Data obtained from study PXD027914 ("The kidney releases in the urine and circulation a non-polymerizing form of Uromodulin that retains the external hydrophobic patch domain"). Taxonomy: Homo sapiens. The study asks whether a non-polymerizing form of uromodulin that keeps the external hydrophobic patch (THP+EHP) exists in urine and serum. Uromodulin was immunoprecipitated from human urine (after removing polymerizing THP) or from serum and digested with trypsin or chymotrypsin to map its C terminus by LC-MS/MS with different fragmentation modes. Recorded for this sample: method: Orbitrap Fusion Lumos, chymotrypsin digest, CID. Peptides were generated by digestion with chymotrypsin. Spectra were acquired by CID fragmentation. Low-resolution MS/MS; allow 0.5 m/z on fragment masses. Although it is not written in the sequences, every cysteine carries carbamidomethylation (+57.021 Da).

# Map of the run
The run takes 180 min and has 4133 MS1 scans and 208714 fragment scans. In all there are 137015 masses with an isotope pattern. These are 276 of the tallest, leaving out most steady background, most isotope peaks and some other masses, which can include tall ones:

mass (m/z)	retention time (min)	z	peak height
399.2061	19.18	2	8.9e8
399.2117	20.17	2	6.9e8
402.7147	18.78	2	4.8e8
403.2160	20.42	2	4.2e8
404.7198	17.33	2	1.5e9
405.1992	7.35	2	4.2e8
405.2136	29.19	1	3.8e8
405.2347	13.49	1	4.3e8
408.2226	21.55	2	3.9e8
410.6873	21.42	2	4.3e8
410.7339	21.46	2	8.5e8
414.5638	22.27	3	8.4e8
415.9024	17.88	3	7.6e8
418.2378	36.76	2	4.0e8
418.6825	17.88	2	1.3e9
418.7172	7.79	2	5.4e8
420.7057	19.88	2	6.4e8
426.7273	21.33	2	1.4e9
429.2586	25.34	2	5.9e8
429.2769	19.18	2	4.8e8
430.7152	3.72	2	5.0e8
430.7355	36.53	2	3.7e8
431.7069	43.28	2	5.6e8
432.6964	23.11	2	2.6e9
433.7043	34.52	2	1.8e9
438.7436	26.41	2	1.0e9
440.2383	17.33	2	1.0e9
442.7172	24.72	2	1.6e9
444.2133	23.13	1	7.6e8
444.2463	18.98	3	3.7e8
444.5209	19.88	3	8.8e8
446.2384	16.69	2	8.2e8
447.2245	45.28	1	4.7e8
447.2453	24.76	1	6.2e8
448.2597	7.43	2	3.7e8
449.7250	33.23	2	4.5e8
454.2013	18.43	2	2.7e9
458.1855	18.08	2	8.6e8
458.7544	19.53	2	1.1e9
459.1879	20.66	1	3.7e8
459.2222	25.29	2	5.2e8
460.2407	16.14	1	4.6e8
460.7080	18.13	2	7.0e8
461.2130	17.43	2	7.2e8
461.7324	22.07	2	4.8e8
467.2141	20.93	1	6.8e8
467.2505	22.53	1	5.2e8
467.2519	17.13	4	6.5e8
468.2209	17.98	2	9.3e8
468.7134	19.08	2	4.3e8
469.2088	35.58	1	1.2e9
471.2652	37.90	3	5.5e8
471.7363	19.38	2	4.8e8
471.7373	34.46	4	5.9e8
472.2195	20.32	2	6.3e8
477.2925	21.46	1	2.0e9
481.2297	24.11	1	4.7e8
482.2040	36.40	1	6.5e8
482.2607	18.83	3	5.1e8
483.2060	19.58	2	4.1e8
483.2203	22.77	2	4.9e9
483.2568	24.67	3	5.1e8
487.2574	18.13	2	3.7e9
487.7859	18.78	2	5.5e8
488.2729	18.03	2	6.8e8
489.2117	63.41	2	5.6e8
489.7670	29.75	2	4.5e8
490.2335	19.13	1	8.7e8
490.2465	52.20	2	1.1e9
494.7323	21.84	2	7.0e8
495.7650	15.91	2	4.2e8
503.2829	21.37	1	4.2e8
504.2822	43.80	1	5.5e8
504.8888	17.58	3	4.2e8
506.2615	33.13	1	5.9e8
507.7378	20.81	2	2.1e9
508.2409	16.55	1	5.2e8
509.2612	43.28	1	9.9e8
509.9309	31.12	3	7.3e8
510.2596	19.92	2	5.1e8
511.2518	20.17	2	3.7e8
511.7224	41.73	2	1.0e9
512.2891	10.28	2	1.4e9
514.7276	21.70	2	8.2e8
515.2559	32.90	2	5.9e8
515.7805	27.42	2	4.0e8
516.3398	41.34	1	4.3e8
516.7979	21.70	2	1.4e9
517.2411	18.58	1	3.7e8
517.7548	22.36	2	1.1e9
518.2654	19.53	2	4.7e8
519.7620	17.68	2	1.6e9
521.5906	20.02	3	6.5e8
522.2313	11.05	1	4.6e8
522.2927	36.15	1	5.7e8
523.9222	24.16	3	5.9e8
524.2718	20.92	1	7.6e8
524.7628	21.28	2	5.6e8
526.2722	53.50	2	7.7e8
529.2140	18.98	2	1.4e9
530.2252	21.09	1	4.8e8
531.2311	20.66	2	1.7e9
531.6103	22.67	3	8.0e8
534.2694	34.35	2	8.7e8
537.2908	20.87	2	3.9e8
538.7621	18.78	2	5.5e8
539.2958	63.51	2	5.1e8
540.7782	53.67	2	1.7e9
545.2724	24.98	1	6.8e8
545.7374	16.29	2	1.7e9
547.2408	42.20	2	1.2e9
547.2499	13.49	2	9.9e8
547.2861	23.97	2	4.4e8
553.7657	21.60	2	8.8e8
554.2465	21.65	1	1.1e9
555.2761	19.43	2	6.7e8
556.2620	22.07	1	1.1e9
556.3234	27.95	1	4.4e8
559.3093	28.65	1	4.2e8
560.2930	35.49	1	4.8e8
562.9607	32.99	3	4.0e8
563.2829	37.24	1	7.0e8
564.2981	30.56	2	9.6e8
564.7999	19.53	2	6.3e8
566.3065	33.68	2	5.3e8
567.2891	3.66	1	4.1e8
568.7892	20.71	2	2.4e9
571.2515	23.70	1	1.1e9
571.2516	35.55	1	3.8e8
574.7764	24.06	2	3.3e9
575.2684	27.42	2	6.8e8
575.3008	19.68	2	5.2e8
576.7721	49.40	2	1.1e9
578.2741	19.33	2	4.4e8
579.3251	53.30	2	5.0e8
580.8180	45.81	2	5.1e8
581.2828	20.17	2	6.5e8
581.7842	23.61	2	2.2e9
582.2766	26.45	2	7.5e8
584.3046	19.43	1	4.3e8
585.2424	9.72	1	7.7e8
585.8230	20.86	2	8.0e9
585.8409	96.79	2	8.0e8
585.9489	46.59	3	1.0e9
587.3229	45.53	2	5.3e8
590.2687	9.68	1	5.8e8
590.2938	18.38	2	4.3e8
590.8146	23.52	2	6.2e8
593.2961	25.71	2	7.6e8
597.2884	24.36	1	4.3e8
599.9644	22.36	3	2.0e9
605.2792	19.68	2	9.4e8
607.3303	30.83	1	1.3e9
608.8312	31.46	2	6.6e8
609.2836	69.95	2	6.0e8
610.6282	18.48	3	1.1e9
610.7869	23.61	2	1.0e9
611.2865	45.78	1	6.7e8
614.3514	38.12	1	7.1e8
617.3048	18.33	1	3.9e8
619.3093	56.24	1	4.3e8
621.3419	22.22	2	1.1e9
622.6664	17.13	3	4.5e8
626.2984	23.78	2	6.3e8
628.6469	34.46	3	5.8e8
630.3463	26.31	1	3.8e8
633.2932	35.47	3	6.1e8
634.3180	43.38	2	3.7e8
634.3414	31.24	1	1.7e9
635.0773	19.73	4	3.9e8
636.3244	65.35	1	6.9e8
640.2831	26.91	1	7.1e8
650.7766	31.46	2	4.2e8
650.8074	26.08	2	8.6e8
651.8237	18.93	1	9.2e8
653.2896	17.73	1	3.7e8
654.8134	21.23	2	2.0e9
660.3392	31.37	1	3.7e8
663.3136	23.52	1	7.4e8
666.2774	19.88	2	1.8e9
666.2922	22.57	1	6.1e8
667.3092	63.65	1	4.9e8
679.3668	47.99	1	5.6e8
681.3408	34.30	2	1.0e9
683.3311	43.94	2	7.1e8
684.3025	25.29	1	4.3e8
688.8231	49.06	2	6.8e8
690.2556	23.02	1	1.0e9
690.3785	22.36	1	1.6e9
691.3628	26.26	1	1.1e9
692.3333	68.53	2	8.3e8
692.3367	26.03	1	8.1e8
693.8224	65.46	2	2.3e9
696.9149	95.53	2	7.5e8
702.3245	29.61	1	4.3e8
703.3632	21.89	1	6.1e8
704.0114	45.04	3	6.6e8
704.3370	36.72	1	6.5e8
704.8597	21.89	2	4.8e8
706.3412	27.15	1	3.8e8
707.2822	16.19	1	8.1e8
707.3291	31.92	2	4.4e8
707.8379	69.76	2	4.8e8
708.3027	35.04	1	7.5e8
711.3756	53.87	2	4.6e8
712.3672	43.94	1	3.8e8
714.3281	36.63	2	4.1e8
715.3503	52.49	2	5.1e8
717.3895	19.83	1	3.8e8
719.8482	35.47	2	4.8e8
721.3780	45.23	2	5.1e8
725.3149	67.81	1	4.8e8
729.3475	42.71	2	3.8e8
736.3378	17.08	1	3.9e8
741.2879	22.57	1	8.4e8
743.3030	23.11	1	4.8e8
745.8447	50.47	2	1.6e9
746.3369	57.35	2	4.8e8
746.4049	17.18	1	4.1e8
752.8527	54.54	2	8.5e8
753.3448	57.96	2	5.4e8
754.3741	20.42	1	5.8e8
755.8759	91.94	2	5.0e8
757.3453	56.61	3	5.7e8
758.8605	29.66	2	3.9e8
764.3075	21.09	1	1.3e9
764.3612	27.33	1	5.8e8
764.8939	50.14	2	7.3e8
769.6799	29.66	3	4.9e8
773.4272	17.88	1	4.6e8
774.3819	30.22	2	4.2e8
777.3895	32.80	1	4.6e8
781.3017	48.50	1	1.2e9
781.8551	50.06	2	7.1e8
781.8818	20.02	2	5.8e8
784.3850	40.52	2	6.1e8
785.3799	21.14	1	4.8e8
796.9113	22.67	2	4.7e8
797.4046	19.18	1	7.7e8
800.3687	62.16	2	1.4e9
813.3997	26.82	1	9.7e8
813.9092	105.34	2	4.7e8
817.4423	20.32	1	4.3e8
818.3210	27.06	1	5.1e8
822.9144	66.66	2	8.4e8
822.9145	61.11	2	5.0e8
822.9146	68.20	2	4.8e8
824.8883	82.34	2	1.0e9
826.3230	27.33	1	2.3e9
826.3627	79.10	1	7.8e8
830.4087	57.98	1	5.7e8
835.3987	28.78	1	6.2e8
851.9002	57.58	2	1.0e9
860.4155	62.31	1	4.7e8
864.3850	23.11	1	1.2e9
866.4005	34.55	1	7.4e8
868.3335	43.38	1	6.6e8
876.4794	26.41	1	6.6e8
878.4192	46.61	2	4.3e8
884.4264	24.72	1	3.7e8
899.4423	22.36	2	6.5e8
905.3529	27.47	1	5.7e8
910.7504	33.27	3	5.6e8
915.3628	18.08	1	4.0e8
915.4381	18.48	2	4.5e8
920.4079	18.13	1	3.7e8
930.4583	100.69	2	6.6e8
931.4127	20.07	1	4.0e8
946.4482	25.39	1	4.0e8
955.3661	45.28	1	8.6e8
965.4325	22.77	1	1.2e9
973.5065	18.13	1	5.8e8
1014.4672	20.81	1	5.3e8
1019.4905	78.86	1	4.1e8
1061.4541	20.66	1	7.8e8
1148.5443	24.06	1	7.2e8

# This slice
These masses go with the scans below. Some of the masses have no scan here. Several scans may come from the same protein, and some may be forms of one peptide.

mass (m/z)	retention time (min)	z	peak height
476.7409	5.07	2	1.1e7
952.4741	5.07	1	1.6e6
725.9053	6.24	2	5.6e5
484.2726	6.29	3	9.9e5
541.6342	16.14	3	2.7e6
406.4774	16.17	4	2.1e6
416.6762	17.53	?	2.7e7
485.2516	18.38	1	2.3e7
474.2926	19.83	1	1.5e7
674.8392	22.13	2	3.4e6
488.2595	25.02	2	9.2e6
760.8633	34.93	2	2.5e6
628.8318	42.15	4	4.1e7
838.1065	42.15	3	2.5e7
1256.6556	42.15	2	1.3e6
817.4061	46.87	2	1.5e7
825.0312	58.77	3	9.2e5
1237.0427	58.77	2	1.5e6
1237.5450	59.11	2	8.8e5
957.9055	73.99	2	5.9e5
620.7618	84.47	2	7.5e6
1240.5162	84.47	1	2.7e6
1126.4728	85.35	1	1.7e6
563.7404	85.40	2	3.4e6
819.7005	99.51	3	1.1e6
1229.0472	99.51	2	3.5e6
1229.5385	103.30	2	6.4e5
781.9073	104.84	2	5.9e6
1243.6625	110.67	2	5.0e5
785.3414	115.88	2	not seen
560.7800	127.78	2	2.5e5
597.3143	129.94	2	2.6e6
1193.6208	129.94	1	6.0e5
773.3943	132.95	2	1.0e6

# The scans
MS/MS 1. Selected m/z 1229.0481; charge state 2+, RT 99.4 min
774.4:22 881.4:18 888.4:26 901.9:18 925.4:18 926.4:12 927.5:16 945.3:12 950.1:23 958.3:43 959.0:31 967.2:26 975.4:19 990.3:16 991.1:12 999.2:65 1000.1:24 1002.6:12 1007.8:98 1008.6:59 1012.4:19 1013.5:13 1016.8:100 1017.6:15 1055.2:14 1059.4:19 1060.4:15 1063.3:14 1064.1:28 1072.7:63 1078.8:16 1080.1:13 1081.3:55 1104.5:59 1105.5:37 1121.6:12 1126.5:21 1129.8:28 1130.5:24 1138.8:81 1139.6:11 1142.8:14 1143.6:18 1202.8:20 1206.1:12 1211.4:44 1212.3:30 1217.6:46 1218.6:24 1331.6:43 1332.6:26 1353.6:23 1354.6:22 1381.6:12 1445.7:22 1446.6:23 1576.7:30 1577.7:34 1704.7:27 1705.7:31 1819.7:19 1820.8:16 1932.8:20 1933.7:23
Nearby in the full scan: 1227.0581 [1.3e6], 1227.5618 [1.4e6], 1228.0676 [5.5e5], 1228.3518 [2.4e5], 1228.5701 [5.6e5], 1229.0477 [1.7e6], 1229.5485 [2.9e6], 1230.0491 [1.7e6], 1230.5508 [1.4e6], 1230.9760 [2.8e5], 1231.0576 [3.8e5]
Matches:
1) TAERTSQNSELNNMQDLVEDY | 0.99
Identified fragments:
y7 881.4
y8 1012.4
y9 1126.5
y11 1353.6
b7 774.4
b8 888.4
b9 975.4
b10 1104.5
b11 1217.6
b12 1331.6
b13 1445.7
b14 1576.7
b15 1704.7
b16 1819.7
b17 1932.8
y8 isotope 1013.5
b10 isotope 1105.5
b11 isotope 1218.6
b12 isotope 1332.6
y11 isotope 1354.6
b13 isotope 1446.6
b14 isotope 1577.7
b15 isotope 1705.7
b16 isotope 1820.8
b17 isotope 1933.7

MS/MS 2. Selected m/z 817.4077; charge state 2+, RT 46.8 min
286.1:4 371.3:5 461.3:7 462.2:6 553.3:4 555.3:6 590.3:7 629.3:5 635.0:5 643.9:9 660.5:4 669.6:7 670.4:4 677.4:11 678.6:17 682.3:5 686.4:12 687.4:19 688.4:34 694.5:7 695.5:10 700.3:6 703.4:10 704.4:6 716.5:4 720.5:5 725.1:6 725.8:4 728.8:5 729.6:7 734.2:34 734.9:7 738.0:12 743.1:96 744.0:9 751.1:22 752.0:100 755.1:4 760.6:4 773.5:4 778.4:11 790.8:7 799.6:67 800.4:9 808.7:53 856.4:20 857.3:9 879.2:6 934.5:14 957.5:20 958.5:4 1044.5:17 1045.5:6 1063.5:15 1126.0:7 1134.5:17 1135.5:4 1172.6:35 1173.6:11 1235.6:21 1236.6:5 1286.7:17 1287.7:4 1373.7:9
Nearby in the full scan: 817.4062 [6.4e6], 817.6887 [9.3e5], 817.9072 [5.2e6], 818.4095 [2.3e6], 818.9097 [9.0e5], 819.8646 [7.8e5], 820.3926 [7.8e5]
Matches:
1) LDGLTAERTSQNSEL | 0.99
Identified fragments:
y4 462.2
y5 590.3
y6 677.4
y7 778.4
y8 934.5
y9 1063.5
y10 1134.5
y11 1235.6
y13(2+) 703.4
b3 286.1
b7 700.3
b8 856.4
b9 957.5
b10 1044.5
b11 1172.6
b12 1286.7
b12(2+) 643.9
b13 1373.7
b13(2+) 687.4
b6-H2O 553.3
b7-H2O 682.3
a4 371.3
b14(2+) or y14-H2O(2+) 752.0
precursor-H2O(2+) 808.7
b8 isotope 857.3
b9 isotope 958.5
y10 isotope 1135.5
b11 isotope 1173.6
y11 isotope 1236.6
b12 isotope 1287.7

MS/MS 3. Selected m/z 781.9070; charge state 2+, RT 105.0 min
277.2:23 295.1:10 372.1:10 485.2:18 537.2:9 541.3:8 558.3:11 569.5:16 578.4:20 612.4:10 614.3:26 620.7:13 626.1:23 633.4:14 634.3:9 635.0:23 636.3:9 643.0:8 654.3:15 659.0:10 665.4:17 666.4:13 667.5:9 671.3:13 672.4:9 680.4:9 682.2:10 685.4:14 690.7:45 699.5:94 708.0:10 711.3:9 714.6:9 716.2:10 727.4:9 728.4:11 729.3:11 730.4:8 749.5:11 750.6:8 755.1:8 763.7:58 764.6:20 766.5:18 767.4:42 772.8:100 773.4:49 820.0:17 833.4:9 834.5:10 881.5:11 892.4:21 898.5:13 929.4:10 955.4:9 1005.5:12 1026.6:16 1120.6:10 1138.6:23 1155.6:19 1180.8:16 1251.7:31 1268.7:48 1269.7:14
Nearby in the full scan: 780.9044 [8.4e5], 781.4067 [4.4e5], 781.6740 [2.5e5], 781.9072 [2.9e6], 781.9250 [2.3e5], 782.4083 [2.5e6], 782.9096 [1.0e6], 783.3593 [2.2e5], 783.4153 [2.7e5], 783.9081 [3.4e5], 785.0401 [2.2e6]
Matches:
1) QSKVDLLNQEIEF | 0.99
Identified fragments:
y2 295.1
y4 537.2
y5 665.4
y7 892.4
y8 1005.5
y9 1120.6
b5 558.3
b6 671.3
b8 898.5
b9 1026.6
b10 1155.6
b11 1268.7
b12(2+) 699.5
y2-H2O 277.2
b5-NH3 541.3
b6-NH3 654.3
b7-H2O 766.5
b7-NH3 767.4
b8-NH3 881.5
b10-NH3 1138.6
b11-NH3 1251.7
precursor-H2O(2+) 772.8
b11 isotope 1269.7

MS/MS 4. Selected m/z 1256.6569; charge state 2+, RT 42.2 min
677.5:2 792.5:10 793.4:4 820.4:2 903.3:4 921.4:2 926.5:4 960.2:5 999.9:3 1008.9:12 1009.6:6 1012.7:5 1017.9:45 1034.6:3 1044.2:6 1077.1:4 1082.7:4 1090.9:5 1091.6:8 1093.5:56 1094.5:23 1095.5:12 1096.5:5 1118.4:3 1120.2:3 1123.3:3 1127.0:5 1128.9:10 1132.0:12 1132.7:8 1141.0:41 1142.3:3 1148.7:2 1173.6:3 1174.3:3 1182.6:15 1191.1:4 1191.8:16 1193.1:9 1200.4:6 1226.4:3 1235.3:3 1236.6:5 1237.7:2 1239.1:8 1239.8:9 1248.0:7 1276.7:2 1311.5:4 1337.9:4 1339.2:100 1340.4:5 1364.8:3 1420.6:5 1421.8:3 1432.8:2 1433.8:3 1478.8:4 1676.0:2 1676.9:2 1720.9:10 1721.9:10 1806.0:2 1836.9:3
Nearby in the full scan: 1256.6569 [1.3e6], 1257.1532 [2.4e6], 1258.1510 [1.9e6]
Matches:
1) KKKYEDEINKRTAAENDFVTL | 0.99
Identified fragments:
y11 1236.6
y12 1364.8
y13 1478.8
y15 1720.9
y19(2+) 1128.9
y20(2+) 1193.1
b5 677.5
b6 792.5
b7 921.4
b8 1034.6
b9 1148.7
b10 1276.7
b11 1432.8
b14 1676.0
b17(2+) 1017.9
b19(2+) 1141.0
y7-NH3 820.4
b6 isotope 793.4
y11 isotope 1237.7
b14 isotope 1676.9
y15 isotope 1721.9

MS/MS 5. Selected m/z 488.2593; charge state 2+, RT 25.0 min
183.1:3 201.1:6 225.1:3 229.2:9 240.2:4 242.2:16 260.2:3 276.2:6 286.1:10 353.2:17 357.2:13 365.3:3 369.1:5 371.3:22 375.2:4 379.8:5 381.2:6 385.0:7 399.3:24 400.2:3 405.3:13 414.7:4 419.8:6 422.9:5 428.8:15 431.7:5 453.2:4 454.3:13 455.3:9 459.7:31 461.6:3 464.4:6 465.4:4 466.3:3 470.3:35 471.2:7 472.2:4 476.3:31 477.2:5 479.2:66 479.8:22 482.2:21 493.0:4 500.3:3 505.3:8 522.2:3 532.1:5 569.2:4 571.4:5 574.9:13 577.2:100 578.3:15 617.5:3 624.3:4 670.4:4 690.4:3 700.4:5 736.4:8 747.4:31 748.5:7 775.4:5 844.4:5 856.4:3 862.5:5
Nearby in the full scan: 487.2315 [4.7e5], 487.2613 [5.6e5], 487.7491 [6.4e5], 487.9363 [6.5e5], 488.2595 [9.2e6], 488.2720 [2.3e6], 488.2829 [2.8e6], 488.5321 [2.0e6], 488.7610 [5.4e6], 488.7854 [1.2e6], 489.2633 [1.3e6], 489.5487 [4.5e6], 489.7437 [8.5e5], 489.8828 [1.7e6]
Relative to scan 2, the neutral mass is about 658.30 Da lighter. The peaks in common include scan 2's b3, b7 and b8. Moved by the same mass: that scan's y8 to 276.2 (y2 here), y9 to 405.3 (y3 here), y10 to 476.3 (y4 here), y11 to 577.2 (y5 here).
Matches:
1) LDGLTAERT | 0.99
Identified fragments:
y2 276.2
y3 405.3
y4 476.3
y5 577.2
y6 690.4
y7 747.4
y8 862.5
y8(2+) 431.7
b2 229.2
b3 286.1
b4 399.3
b5 500.3
b6 571.4
b7 700.4
b8 856.4
b8(2+) 428.8
y8-H2O 844.4
b4-H2O 381.2
a2 201.1
a4 371.3
precursor-H2O(2+) 479.2
b4 isotope 400.2
y4 isotope 477.2
y5 isotope 578.3
y7 isotope 748.5

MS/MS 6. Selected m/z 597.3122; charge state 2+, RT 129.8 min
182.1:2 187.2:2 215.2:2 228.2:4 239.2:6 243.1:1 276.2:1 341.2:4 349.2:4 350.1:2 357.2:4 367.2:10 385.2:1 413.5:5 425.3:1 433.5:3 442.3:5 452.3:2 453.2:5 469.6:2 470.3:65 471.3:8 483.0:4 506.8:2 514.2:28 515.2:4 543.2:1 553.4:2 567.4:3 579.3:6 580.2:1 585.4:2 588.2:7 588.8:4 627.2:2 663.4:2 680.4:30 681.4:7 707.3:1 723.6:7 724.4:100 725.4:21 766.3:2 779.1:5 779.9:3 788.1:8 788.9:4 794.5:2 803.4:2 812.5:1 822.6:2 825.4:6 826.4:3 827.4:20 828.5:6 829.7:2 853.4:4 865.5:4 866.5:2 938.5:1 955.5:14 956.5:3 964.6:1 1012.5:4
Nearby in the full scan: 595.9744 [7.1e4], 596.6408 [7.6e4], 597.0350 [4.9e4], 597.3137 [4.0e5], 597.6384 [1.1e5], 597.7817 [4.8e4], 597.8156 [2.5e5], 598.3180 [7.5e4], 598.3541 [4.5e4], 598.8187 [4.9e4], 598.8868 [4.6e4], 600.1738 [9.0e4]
Matches:
1) INLEPIFQGY | 0.99
Identified fragments:
y1 182.1
y2 239.2
y3 367.2
y4 514.2
y6 724.4
y7 853.4
b2 228.2
b3 341.2
b4 470.3
b5 567.4
b6 680.4
b7 827.4
b8 955.5
b9 1012.5
y3-H2O 349.2
b4-H2O 452.3
b4-NH3 453.2
a4 442.3
b4 isotope 471.3
y4 isotope 515.2
b6 isotope 681.4
y6 isotope 725.4
b7 isotope 828.5
b8 isotope 956.5

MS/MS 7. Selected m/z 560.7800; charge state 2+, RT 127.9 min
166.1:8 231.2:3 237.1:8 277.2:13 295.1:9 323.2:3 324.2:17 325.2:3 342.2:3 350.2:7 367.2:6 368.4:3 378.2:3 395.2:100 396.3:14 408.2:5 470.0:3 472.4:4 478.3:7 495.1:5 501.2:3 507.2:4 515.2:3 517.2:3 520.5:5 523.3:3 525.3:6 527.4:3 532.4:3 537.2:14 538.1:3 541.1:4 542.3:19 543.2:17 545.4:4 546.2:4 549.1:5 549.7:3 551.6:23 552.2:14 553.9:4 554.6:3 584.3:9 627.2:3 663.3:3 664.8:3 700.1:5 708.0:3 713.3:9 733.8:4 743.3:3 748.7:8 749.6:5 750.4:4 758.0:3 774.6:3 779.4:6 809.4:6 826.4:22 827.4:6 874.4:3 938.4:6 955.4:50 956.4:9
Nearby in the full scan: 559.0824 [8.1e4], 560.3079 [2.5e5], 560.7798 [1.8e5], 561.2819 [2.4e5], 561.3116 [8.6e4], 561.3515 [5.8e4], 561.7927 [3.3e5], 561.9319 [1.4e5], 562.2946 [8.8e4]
Compared with scan 3, the neutral mass is about 442.25 Da lighter. Shared peaks include scan 3's y2 and y4. Moved by the same mass: scan 3's b9 to 584.3 (b5 here), b10 to 713.3 (b6 here), b11 to 826.4 (b7 here).
Matches:
1) DLLNQEIEF | 0.99
Identified fragments:
y1 166.1
y2 295.1
y3 408.2
y4 537.2
y6 779.4
b3 342.2
b5 584.3
b6 713.3
b7 826.4
b8 955.4
y2-H2O 277.2
y7-H2O 874.4
b3-H2O 324.2
b7-NH3 809.4
b8-NH3 938.4
precursor-H2O(2+) 551.6
y4 isotope 538.1
b7 isotope 827.4
b8 isotope 956.4

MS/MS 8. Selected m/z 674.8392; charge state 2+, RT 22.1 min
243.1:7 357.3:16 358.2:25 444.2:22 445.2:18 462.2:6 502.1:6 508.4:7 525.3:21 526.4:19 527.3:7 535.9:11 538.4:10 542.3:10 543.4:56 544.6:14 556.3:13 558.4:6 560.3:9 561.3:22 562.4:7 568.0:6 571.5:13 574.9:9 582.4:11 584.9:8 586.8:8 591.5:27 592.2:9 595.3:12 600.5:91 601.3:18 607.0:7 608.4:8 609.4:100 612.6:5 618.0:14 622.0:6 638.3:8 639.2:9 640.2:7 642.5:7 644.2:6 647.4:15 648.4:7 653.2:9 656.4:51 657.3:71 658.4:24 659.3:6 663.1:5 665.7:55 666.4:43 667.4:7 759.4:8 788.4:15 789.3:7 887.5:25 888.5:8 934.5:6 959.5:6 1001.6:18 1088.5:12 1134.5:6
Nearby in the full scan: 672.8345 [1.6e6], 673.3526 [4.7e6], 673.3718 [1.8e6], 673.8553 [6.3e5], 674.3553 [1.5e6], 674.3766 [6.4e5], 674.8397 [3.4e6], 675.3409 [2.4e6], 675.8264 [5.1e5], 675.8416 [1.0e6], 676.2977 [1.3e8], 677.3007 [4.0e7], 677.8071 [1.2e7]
Against scan 2, this peptide measures about 285.14 Da lighter. Shared peaks include that scan's y4, y8 and y10. Moved by the same mass: that scan's b8 to 571.5 (b5 here), b10 to 759.4 (b7 here), b11 to 887.5 (b8 here), b12 to 1001.6 (b9 here), b13 to 1088.5 (b10 here).
Matches:
1) LTAERTSQNSEL | 0.99
Identified fragments:
y4 462.2
y8 934.5
y10 1134.5
y10(2+) 568.0
b5 571.5
b7 759.4
b8 887.5
b9 1001.6
b10 1088.5
y2-H2O 243.1
a5 543.4
y4-H2O or b8(2+) 444.2
b11(2+) or y11-H2O(2+) 609.4
precursor-H2O(2+) 665.7
b8 isotope 888.5

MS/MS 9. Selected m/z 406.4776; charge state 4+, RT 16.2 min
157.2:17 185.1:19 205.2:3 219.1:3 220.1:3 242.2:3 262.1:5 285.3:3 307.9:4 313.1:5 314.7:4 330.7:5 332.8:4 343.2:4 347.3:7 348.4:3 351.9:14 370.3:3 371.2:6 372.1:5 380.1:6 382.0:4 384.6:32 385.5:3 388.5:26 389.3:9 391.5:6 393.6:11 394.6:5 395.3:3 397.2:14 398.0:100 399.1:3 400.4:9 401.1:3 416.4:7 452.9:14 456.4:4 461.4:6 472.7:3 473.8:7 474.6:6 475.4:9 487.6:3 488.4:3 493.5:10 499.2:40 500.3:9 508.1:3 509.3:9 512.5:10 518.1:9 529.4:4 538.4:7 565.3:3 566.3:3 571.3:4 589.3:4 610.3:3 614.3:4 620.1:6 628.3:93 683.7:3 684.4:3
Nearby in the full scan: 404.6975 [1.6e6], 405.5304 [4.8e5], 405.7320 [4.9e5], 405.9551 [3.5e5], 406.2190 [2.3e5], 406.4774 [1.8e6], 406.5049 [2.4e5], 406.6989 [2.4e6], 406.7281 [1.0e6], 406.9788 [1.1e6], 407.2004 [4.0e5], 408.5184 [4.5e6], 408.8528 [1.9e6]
Compared with scan 4, the neutral mass is about 889.42 Da lighter. Shifted by that mass: that scan's y11 to 347.3 (y3 here), y12 to 475.4 (y4 here), y13 to 589.3 (y5 here).
Matches:
1) KKKYEDEINKRTA | 0.99
Identified fragments:
y3 347.3
y4 475.4
y5 589.3
y6(2+) 351.9
y12(3+) 499.2
b6(2+) 397.2
b8(2+) 518.1

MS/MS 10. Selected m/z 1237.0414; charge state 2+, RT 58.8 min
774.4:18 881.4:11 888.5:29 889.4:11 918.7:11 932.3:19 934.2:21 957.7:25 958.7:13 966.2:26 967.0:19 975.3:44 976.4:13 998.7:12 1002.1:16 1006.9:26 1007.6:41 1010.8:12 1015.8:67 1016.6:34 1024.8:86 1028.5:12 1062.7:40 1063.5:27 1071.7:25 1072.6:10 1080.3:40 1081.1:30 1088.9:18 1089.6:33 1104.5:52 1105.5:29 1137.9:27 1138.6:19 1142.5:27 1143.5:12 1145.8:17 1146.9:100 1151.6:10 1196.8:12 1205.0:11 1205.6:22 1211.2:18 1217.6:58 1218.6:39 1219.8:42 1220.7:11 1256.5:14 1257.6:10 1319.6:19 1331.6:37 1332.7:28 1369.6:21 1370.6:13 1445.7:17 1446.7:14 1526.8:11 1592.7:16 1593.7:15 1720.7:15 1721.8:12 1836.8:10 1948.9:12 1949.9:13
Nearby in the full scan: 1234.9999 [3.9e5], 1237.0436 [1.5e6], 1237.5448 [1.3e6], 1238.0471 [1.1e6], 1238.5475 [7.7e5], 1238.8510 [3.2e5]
Against scan 1, this peptide measures about 15.99 Da heavier. Recurring here: that scan's b7, b8, b10, b11, b12, b13 and y7. Moved by the same mass: scan 1's b14 to 1592.7, b15 to 1720.7, b17 to 1948.9, y8 to 1028.5, y9 to 1142.5.
Matches:
1) TAERTSQNSELNNM[Oxidation]QDLVEDY | 0.99
Identified fragments:
y7 881.4
y8 1028.5
y9 1142.5
y10 1256.5
y11 1369.6
b7 774.4
b8 888.5
b10 1104.5
b11 1217.6
b12 1331.6
b13 1445.7
b14 1592.7
b15 1720.7
b16(2+) 918.7
b17 1948.9
b18(2+) 1024.8
b9 or b17(2+) 975.3
b8 isotope 889.4
b10 isotope 1105.5
y9 isotope 1143.5
b11 isotope 1218.6
y10 isotope 1257.6
b12 isotope 1332.7
y11 isotope 1370.6
b13 isotope 1446.7
b14 isotope 1593.7
b15 isotope 1721.8
b17 isotope 1949.9

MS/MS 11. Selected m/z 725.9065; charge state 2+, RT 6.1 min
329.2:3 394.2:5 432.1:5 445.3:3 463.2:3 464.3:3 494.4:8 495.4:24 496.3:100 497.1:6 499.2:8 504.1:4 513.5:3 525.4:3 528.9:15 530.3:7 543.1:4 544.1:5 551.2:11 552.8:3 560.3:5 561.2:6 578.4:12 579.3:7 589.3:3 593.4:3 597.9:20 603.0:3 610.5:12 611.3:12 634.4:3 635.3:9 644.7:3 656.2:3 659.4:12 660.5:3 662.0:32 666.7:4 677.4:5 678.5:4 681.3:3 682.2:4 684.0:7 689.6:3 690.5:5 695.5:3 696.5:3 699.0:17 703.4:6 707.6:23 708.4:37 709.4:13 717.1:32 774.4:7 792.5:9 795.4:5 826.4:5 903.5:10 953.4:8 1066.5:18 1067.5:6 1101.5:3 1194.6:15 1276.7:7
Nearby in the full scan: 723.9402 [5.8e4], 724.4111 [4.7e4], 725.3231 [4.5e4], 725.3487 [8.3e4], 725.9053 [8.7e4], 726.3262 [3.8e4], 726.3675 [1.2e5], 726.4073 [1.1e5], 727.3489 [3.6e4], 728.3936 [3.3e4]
Compared with scan 4, this peptide measures about 1061.50 Da lighter. Recurring here: that scan's b5, b6 and b10. Moved by the same mass, divided by the ion's charge: scan 4's y15 to 659.4 (y5 here), y19(2+) to 597.9 (y9(2+) here), y20(2+) to 662.0 (y10(2+) here).
Matches:
1) KKKYEDEINKR | 0.99
Identified fragments:
y5 659.4
y7 903.5
y8 1066.5
y9 1194.6
y9(2+) 597.9
y10(2+) 662.0
b5 677.4
b6 792.5
b10 1276.7
precursor-H2O(2+) 717.1
y5 isotope 660.5
y8 isotope 1067.5

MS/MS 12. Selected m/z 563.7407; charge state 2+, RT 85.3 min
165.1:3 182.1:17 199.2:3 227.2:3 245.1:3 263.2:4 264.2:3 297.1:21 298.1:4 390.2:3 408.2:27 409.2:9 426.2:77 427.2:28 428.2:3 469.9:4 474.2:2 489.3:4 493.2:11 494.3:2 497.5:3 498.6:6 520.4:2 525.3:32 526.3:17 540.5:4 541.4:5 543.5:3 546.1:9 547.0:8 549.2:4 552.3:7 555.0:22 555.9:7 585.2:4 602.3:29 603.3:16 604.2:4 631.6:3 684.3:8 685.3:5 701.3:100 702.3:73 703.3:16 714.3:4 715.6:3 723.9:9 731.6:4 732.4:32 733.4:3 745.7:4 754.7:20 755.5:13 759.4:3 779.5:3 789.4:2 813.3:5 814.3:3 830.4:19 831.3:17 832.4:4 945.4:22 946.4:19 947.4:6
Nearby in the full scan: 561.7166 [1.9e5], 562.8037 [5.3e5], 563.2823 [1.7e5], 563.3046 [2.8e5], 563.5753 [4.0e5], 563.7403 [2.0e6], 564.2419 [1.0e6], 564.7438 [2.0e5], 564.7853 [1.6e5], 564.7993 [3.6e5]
Matches:
1) NMQDLVEDY | 0.99
Identified fragments:
y1 182.1
y2 297.1
y3 426.2
y4 525.3
b4 489.3
b5 602.3
b6 701.3
b7 830.4
b8 945.4
y3-H2O 408.2
b5-NH3 585.2
b6-NH3 684.3
b7-NH3 813.3
precursor-H2O(2+) 555.0
y3-H2O isotope 409.2
y3 isotope 427.2
b6-NH3 isotope 685.3

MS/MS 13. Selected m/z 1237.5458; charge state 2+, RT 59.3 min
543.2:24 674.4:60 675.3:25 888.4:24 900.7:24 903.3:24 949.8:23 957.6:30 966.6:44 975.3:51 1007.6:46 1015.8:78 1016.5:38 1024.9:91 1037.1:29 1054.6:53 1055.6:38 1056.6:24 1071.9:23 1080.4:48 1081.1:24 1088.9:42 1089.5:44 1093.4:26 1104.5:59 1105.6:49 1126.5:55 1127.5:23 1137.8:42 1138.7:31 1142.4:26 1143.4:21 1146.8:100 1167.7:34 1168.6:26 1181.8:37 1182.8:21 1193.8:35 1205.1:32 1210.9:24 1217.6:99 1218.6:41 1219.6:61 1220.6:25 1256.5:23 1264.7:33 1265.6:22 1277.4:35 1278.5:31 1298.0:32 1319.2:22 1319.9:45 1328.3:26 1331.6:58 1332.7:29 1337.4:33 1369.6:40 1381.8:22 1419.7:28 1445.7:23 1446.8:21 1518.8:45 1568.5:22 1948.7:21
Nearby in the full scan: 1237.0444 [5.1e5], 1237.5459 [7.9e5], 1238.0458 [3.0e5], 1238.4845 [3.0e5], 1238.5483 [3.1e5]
Matches:
1) TAERTSQNSELNNM[Oxidation]QDLVEDY with an M+1 precursor | 0.99
Identified fragments:
y9 1142.4
y10 1256.5
y11 1369.6
b8 888.4
b10 1104.5
b11 1217.6
b12 1331.6
b13 1445.7
b10 isotope 1105.6
y9 isotope 1143.4
b11 isotope 1218.6
b12 isotope 1332.7
b13 isotope 1446.8

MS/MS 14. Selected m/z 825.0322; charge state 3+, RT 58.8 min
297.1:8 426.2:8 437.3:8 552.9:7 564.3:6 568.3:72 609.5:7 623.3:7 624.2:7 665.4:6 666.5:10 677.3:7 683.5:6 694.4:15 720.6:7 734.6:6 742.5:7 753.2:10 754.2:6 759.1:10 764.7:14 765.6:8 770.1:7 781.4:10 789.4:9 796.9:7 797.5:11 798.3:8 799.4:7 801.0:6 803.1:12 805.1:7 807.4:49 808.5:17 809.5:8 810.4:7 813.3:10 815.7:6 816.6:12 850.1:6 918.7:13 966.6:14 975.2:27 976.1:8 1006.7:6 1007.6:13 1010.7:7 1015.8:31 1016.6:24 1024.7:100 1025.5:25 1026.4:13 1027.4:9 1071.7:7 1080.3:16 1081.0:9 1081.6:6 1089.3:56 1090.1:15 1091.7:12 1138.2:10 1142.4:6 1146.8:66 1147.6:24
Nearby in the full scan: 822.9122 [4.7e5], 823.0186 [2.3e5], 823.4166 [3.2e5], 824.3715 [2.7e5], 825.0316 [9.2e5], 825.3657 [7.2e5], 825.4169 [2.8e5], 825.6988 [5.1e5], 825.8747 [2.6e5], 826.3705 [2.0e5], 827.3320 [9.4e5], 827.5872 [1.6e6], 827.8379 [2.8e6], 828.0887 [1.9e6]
Same neutral mass as scan 10, in a different charge state and at about the same time. The peaks in common include scan 10's b16(2+), b18(2+) and y9.
Matches:
1) TAERTSQNSELNNM[Oxidation]QDLVEDY | 0.99
Identified fragments:
y2 297.1
y3 426.2
y6 753.2
y9 1142.4
b10(2+) 552.9
b11(2+) 609.5
b12(2+) 666.5
b14(2+) 796.9
b16(2+) 918.7
b17(2+) 975.2
b18(2+) 1024.7
b19(2+) 1089.3
b20(2+) 1146.8
b18-H2O(2+) 1015.8
y6 isotope 754.2

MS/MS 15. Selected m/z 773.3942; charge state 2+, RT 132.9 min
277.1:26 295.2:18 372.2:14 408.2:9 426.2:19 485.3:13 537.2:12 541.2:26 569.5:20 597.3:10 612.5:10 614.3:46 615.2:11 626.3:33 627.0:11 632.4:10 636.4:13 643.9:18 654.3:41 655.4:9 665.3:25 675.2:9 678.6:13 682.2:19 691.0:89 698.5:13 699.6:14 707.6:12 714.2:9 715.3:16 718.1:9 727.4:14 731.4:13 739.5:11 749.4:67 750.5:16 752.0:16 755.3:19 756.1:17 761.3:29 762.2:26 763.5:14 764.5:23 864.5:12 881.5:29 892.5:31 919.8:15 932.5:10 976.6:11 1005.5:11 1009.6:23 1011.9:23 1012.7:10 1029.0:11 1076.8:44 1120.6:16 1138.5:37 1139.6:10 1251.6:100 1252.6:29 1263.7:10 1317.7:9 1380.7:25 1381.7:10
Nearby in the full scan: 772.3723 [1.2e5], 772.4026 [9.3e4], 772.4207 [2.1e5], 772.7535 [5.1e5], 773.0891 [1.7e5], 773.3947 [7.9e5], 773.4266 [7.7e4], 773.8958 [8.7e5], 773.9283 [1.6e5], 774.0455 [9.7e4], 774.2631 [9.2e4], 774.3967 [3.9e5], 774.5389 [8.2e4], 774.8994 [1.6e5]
Against scan 3, the neutral mass is about 17.03 Da lighter. Recurring here: that scan's y2, y4, y5, y7, y8 and y9. Shifted by that mass: that scan's b5 to 541.2, b6 to 654.3, b8 to 881.5, b9 to 1009.6, b10 to 1138.5.
Matches:
1) [Gln->pyro-Glu]-QSKVDLLNQEIEF | 0.99
Identified fragments:
y2 295.2
y4 537.2
y5 665.3
y7 892.5
y8 1005.5
y9 1120.6
y12(2+) 718.1
b4 426.2
b5 541.2
b6 654.3
b8 881.5
b9 1009.6
b10 1138.5
b11 1251.6
b11(2+) 626.3
b12 1380.7
b12(2+) 691.0
y2-H2O 277.1
y6-H2O 761.3
b6-H2O 636.4
b7-H2O 749.4
b8-NH3 864.5
a7 739.5
y3 or b4-H2O 408.2
precursor-H2O(2+) 764.5
b6 isotope 655.4
b7-H2O isotope 750.5
b10 isotope 1139.6
b11 isotope 1252.6
b12 isotope 1381.7

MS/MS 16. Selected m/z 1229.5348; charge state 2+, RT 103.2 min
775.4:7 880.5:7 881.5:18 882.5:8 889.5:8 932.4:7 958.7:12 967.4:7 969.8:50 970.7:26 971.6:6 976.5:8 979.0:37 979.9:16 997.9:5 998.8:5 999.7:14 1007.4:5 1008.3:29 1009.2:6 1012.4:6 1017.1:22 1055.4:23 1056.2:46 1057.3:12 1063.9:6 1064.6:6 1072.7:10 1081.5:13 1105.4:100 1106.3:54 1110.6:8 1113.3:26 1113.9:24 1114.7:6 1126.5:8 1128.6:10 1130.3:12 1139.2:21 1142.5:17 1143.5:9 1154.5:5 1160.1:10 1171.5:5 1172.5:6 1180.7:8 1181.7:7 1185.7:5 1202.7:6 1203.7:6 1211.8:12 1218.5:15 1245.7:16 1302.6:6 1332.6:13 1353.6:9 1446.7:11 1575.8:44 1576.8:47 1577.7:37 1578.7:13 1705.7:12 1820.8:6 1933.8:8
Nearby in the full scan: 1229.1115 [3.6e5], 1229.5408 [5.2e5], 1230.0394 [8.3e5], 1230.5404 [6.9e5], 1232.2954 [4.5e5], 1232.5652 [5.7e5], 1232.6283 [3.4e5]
Matches:
1) TAERTSQN[Deamidated]SELNNMQDLVEDY | 0.45
2) TAERTSQ[Deamidated]NSELNNMQDLVEDY | 0.45
Localization is not certain.
Identified fragments for the first candidate:
y7 881.5
y8 1012.4
y9 1126.5
y11 1353.6
b8 889.5
b9 976.5
b10 1105.4
b11 1218.5
b12 1332.6
b13 1446.7
b15 1705.7
b16 1820.8
b17 1933.8
b17(2+) 967.4
b18(2+) 1017.1
b19(2+) 1081.5
b20(2+) 1139.2
y7 isotope 882.5
b10 isotope 1106.3

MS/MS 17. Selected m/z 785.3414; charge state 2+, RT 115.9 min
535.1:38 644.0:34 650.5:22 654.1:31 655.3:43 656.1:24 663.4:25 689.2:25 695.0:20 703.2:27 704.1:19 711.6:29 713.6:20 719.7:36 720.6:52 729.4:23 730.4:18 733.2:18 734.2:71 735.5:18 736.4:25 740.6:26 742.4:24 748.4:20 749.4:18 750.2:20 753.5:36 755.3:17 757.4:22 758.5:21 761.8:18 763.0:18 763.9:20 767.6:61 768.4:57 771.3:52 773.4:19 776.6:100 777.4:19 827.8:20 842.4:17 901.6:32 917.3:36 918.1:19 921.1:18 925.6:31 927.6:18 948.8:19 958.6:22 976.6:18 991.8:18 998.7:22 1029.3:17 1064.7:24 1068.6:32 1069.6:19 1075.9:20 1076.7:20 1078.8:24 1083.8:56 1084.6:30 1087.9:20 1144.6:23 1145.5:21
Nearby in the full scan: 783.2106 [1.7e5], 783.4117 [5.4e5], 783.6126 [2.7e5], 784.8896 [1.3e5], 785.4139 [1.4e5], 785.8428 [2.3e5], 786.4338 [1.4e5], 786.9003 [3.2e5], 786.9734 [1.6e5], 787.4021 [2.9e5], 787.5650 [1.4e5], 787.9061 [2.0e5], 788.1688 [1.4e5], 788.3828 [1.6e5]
Matches: no confident match

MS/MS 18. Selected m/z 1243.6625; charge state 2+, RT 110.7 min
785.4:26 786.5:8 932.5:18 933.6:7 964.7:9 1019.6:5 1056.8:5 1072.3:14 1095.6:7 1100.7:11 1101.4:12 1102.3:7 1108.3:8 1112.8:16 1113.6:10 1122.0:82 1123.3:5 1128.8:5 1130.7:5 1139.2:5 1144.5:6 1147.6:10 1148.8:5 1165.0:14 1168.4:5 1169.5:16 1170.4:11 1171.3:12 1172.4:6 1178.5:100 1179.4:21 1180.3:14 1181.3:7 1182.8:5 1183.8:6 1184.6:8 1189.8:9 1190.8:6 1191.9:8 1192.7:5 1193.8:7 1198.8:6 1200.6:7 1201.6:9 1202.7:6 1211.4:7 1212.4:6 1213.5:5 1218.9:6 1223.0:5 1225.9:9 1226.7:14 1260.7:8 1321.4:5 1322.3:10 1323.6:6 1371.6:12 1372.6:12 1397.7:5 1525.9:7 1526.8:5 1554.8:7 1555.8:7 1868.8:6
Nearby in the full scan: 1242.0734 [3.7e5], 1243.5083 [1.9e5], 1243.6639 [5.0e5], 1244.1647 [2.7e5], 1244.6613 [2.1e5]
Matches:
1) KVLYDAEISQIHQSVTDTNVIL | 0.99
Identified fragments:
y11 1226.7
y14 1554.8
b8 932.5
b9 1019.6
b10 1147.6
b11 1260.7
b12 1397.7
b13 1525.9
b17(2+) 964.7
b20(2+) 1122.0
b21(2+) 1178.5
b19(2+) or y10-NH3 1072.3
b8 isotope 933.6
b13 isotope 1526.8
y14 isotope 1555.8

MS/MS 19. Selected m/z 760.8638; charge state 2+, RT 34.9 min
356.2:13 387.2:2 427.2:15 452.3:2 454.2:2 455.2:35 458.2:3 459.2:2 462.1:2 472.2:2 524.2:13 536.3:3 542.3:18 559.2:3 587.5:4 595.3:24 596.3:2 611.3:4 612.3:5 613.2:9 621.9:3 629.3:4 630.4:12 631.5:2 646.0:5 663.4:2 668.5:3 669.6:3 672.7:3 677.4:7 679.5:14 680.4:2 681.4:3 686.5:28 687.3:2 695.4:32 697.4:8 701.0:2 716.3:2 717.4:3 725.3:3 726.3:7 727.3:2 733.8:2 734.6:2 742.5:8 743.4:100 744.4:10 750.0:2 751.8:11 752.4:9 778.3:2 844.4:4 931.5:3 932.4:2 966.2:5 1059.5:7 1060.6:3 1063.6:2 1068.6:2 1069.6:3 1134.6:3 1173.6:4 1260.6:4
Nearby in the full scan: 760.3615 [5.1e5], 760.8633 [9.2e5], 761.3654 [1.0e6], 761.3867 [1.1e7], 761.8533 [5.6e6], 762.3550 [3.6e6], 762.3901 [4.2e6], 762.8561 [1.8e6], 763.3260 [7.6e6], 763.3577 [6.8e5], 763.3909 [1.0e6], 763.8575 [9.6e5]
Compared with scan 2, the neutral mass is about 113.09 Da lighter. The peaks in common include that scan's y4, y6, y9 and y10. Shifted by that mass: scan 2's b8 to 743.4 (b7 here), b9 to 844.4 (b8 here), b10 to 931.5 (b9 here), b11 to 1059.5 (b10 here), b12 to 1173.6 (b11 here).
Matches:
1) DGLTAERTSQNSEL | 0.99
Identified fragments:
y4 462.1
y6 677.4
y9 1063.6
y10 1134.6
b5 458.2
b7 743.4
b8 844.4
b9 931.5
b10 1059.5
b11 1173.6
b12 1260.6
b13(2+) 695.4
b7-H2O 725.3
b7-NH3 726.3
b13-H2O(2+) 686.5
precursor-H2O(2+) 751.8
b7-NH3 isotope 727.3
b7 isotope 744.4
b9 isotope 932.4
b10 isotope 1060.6

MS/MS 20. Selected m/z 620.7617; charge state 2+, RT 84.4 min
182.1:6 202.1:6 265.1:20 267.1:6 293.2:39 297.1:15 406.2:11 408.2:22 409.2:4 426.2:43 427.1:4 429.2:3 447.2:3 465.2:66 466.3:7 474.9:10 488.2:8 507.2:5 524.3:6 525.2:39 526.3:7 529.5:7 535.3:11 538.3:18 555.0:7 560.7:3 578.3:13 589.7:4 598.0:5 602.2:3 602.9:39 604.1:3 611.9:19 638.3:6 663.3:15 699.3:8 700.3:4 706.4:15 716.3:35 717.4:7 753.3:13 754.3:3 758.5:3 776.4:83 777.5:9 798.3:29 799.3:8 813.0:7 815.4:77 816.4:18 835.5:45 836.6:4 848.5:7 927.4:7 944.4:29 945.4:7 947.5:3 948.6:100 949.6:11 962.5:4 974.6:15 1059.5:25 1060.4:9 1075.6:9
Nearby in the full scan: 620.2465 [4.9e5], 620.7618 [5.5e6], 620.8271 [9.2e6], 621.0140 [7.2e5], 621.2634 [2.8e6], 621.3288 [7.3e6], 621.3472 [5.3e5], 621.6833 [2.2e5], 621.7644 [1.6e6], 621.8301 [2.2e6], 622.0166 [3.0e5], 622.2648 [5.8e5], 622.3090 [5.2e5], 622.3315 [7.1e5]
Against scan 12, this peptide measures about 114.04 Da heavier. The peaks in common include scan 12's y1, y2, y3 and y4. Moved by the same mass: that scan's b5 to 716.3 (b6 here), b6 to 815.4 (b7 here), b7 to 944.4 (b8 here), b8 to 1059.5 (b9 here).
Matches:
1) NNMQDLVEDY | 0.99
Identified fragments:
y1 182.1
y2 297.1
y3 426.2
y4 525.2
y5 638.3
y6 753.3
b4 488.2
b6 716.3
b7 815.4
b8 944.4
b9 1059.5
y3-H2O 408.2
y4-H2O 507.2
b6-NH3 699.3
b7-NH3 798.3
b8-NH3 927.4
precursor-H2O(2+) 611.9
y3 isotope 427.1
y4 isotope 526.3
b6-NH3 isotope 700.3
b6 isotope 717.4
y6 isotope 754.3
b7-NH3 isotope 799.3
b7 isotope 816.4
b8 isotope 945.4
b9 isotope 1060.4

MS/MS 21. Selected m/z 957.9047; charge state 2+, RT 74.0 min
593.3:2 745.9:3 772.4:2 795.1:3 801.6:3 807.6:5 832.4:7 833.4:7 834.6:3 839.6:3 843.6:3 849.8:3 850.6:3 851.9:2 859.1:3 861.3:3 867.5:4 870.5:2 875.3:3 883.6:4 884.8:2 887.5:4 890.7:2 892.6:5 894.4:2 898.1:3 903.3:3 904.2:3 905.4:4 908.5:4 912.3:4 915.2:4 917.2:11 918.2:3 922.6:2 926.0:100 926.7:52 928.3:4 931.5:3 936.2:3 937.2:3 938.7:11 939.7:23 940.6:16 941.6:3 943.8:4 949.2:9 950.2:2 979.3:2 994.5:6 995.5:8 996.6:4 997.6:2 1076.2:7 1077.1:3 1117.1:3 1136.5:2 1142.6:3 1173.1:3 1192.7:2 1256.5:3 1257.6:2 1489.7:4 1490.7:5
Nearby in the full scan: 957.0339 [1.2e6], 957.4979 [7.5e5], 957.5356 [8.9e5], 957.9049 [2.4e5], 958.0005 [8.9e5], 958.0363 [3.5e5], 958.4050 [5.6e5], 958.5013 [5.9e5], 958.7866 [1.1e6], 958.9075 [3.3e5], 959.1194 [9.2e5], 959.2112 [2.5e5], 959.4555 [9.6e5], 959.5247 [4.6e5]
Compared with scan 10, this peptide measures about 558.27 Da lighter. Shared peaks include scan 10's y9 and y10. Moved by the same mass: scan 10's b13 to 887.5 (b8 here).
Matches:
1) SQNSELNNM[Oxidation]QDLVEDY | 0.55
2) something else | 0.45
Identified fragments:
y9 1142.6
y10 1256.5
b8 887.5
b13 1489.7
precursor-H2O(2+) 949.2
y10 isotope 1257.6

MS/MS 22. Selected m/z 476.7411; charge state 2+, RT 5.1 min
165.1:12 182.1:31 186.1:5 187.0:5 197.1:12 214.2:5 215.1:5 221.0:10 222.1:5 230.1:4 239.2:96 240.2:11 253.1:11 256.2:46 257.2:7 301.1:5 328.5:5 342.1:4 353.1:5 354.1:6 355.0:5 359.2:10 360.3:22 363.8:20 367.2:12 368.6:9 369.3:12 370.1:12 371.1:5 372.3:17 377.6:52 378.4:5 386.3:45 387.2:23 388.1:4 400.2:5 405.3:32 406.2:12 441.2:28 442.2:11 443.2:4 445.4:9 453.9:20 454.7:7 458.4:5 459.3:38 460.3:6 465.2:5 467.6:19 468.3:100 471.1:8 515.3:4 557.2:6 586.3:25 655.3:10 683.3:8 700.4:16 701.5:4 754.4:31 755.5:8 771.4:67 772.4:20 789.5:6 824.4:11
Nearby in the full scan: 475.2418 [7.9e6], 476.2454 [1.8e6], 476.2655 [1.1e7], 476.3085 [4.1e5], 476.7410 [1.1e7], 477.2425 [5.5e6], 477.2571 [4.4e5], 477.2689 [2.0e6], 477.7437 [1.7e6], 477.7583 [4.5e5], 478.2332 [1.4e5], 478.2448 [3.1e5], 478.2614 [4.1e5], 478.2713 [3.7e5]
Matches:
1) KKDVDNAY | 0.99
Identified fragments:
y1 182.1
y2 253.1
y3 367.2
y7 824.4
b2 257.2
b3 372.3
b5 586.3
b6 700.4
b7 771.4
b7(2+) 386.3
y4-NH3 465.2
b2-H2O 239.2
b3-H2O 354.1
b6-NH3 683.3
b7-NH3 754.4
b6 isotope 701.5
b7-NH3 isotope 755.5
b7 isotope 772.4

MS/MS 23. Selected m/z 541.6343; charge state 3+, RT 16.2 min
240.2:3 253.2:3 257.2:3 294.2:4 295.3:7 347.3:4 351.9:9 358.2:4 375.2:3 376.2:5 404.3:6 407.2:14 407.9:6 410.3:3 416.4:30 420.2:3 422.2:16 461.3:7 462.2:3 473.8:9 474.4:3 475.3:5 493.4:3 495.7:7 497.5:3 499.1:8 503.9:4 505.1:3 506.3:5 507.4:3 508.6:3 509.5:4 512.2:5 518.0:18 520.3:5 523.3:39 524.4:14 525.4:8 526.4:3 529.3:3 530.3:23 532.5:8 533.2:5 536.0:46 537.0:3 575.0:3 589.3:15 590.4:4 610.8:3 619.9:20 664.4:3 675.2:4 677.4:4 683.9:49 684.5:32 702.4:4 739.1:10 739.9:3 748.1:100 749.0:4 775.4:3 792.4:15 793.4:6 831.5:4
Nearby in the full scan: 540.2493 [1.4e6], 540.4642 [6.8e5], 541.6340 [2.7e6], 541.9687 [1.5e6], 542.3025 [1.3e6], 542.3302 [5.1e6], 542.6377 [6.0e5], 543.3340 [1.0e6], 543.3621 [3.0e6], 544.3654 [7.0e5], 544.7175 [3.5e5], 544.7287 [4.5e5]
Same neutral mass as scan 9, in a different charge state and at about the same time. Recurring here: that scan's b8(2+), y3, y4, y5 and y6(2+).
Matches:
1) KKKYEDEINKRTA | 0.99
Identified fragments:
y3 347.3
y4 475.3
y5 589.3
y6 702.4
y6(2+) 351.9
y7 831.5
y7(2+) 416.4
y8(2+) 473.8
y10(2+) 619.9
y11(2+) 683.9
y12(2+) 748.1
b2 257.2
b5 677.4
b6 792.4
b8(2+) 518.0
y7-H2O(2+) 407.2
y12-H2O(2+) 739.1
b4-H2O 530.3
precursor-H2O(3+) 536.0
y5 isotope 590.4
b6 isotope 793.4

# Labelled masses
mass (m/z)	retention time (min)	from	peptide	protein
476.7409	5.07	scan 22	KKDVDNAY	KRT2 (or a close relative), a contaminant
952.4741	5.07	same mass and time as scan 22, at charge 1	KKDVDNAY	KRT2 (or a close relative), a contaminant
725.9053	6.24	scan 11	KKKYEDEINKR	KRT2 (or a close relative), a contaminant
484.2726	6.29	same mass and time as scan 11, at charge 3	KKKYEDEINKR	KRT2 (or a close relative), a contaminant
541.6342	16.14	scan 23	KKKYEDEINKRTA	KRT2 (or a close relative), a contaminant
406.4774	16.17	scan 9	KKKYEDEINKRTA	KRT2 (or a close relative), a contaminant
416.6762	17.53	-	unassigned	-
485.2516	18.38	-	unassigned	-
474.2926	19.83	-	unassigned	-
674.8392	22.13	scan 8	LTAERTSQNSEL	KRT2 (or a close relative), a contaminant
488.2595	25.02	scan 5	LDGLTAERT	KRT2 (or a close relative), a contaminant
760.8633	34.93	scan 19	DGLTAERTSQNSEL	KRT2 (or a close relative), a contaminant
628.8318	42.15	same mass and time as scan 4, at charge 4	KKKYEDEINKRTAAENDFVTL	KRT2 (or a close relative), a contaminant
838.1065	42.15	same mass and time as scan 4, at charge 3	KKKYEDEINKRTAAENDFVTL	KRT2 (or a close relative), a contaminant
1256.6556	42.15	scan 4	KKKYEDEINKRTAAENDFVTL	KRT2 (or a close relative), a contaminant
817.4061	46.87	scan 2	LDGLTAERTSQNSEL	KRT2 (or a close relative), a contaminant
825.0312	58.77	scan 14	TAERTSQNSELNNM[Oxidation]QDLVEDY	KRT2 (or a close relative), a contaminant
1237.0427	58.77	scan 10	TAERTSQNSELNNM[Oxidation]QDLVEDY	KRT2 (or a close relative), a contaminant
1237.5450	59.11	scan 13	TAERTSQNSELNNM[Oxidation]QDLVEDY with an M+1 precursor	KRT2 (or a close relative), a contaminant
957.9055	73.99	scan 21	SQNSELNNM[Oxidation]QDLVEDY (uncertain)	KRT2 (or a close relative), a contaminant, if the peptide is right
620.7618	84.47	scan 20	NNMQDLVEDY	KRT2 (or a close relative), a contaminant
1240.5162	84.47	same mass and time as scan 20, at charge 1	NNMQDLVEDY	KRT2 (or a close relative), a contaminant
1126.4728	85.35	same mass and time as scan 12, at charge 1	NMQDLVEDY	KRT2 (or a close relative), a contaminant
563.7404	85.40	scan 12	NMQDLVEDY	KRT2 (or a close relative), a contaminant
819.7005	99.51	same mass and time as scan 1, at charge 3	TAERTSQNSELNNMQDLVEDY	KRT2 (or a close relative), a contaminant
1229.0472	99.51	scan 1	TAERTSQNSELNNMQDLVEDY	KRT2 (or a close relative), a contaminant
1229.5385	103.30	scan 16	TAERTSQN[Deamidated]SELNNMQDLVEDY (site uncertain)	KRT2 (or a close relative), a contaminant
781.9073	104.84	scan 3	QSKVDLLNQEIEF	KRT2 (or a close relative), a contaminant
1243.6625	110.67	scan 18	KVLYDAEISQIHQSVTDTNVIL	KRT2 (or a close relative), a contaminant
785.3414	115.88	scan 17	unassigned	-
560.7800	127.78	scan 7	DLLNQEIEF	KRT2 (or a close relative), a contaminant
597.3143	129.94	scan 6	INLEPIFQGY	KRT2 (or a close relative), a contaminant
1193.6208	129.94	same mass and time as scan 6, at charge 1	INLEPIFQGY	KRT2 (or a close relative), a contaminant
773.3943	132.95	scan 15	[Gln->pyro-Glu]-QSKVDLLNQEIEF	KRT2 (or a close relative), a contaminant

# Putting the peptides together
- Scans 1, 2, 3, 4, 5, 6, 7, 8, 9, 10, 11, 12, 13, 14, 15, 16, 18, 19, 20, 22 and 23: 15 peptides of Keratin, type II cytoskeletal 2 epidermal (KRT2, P35908), a common contaminant. These scans cover residues 223-232, 240-293, 300-312 and 314-335 of its 639 residues. 3 of the peptides could also come from a close relative. Scan 21 may belong here too.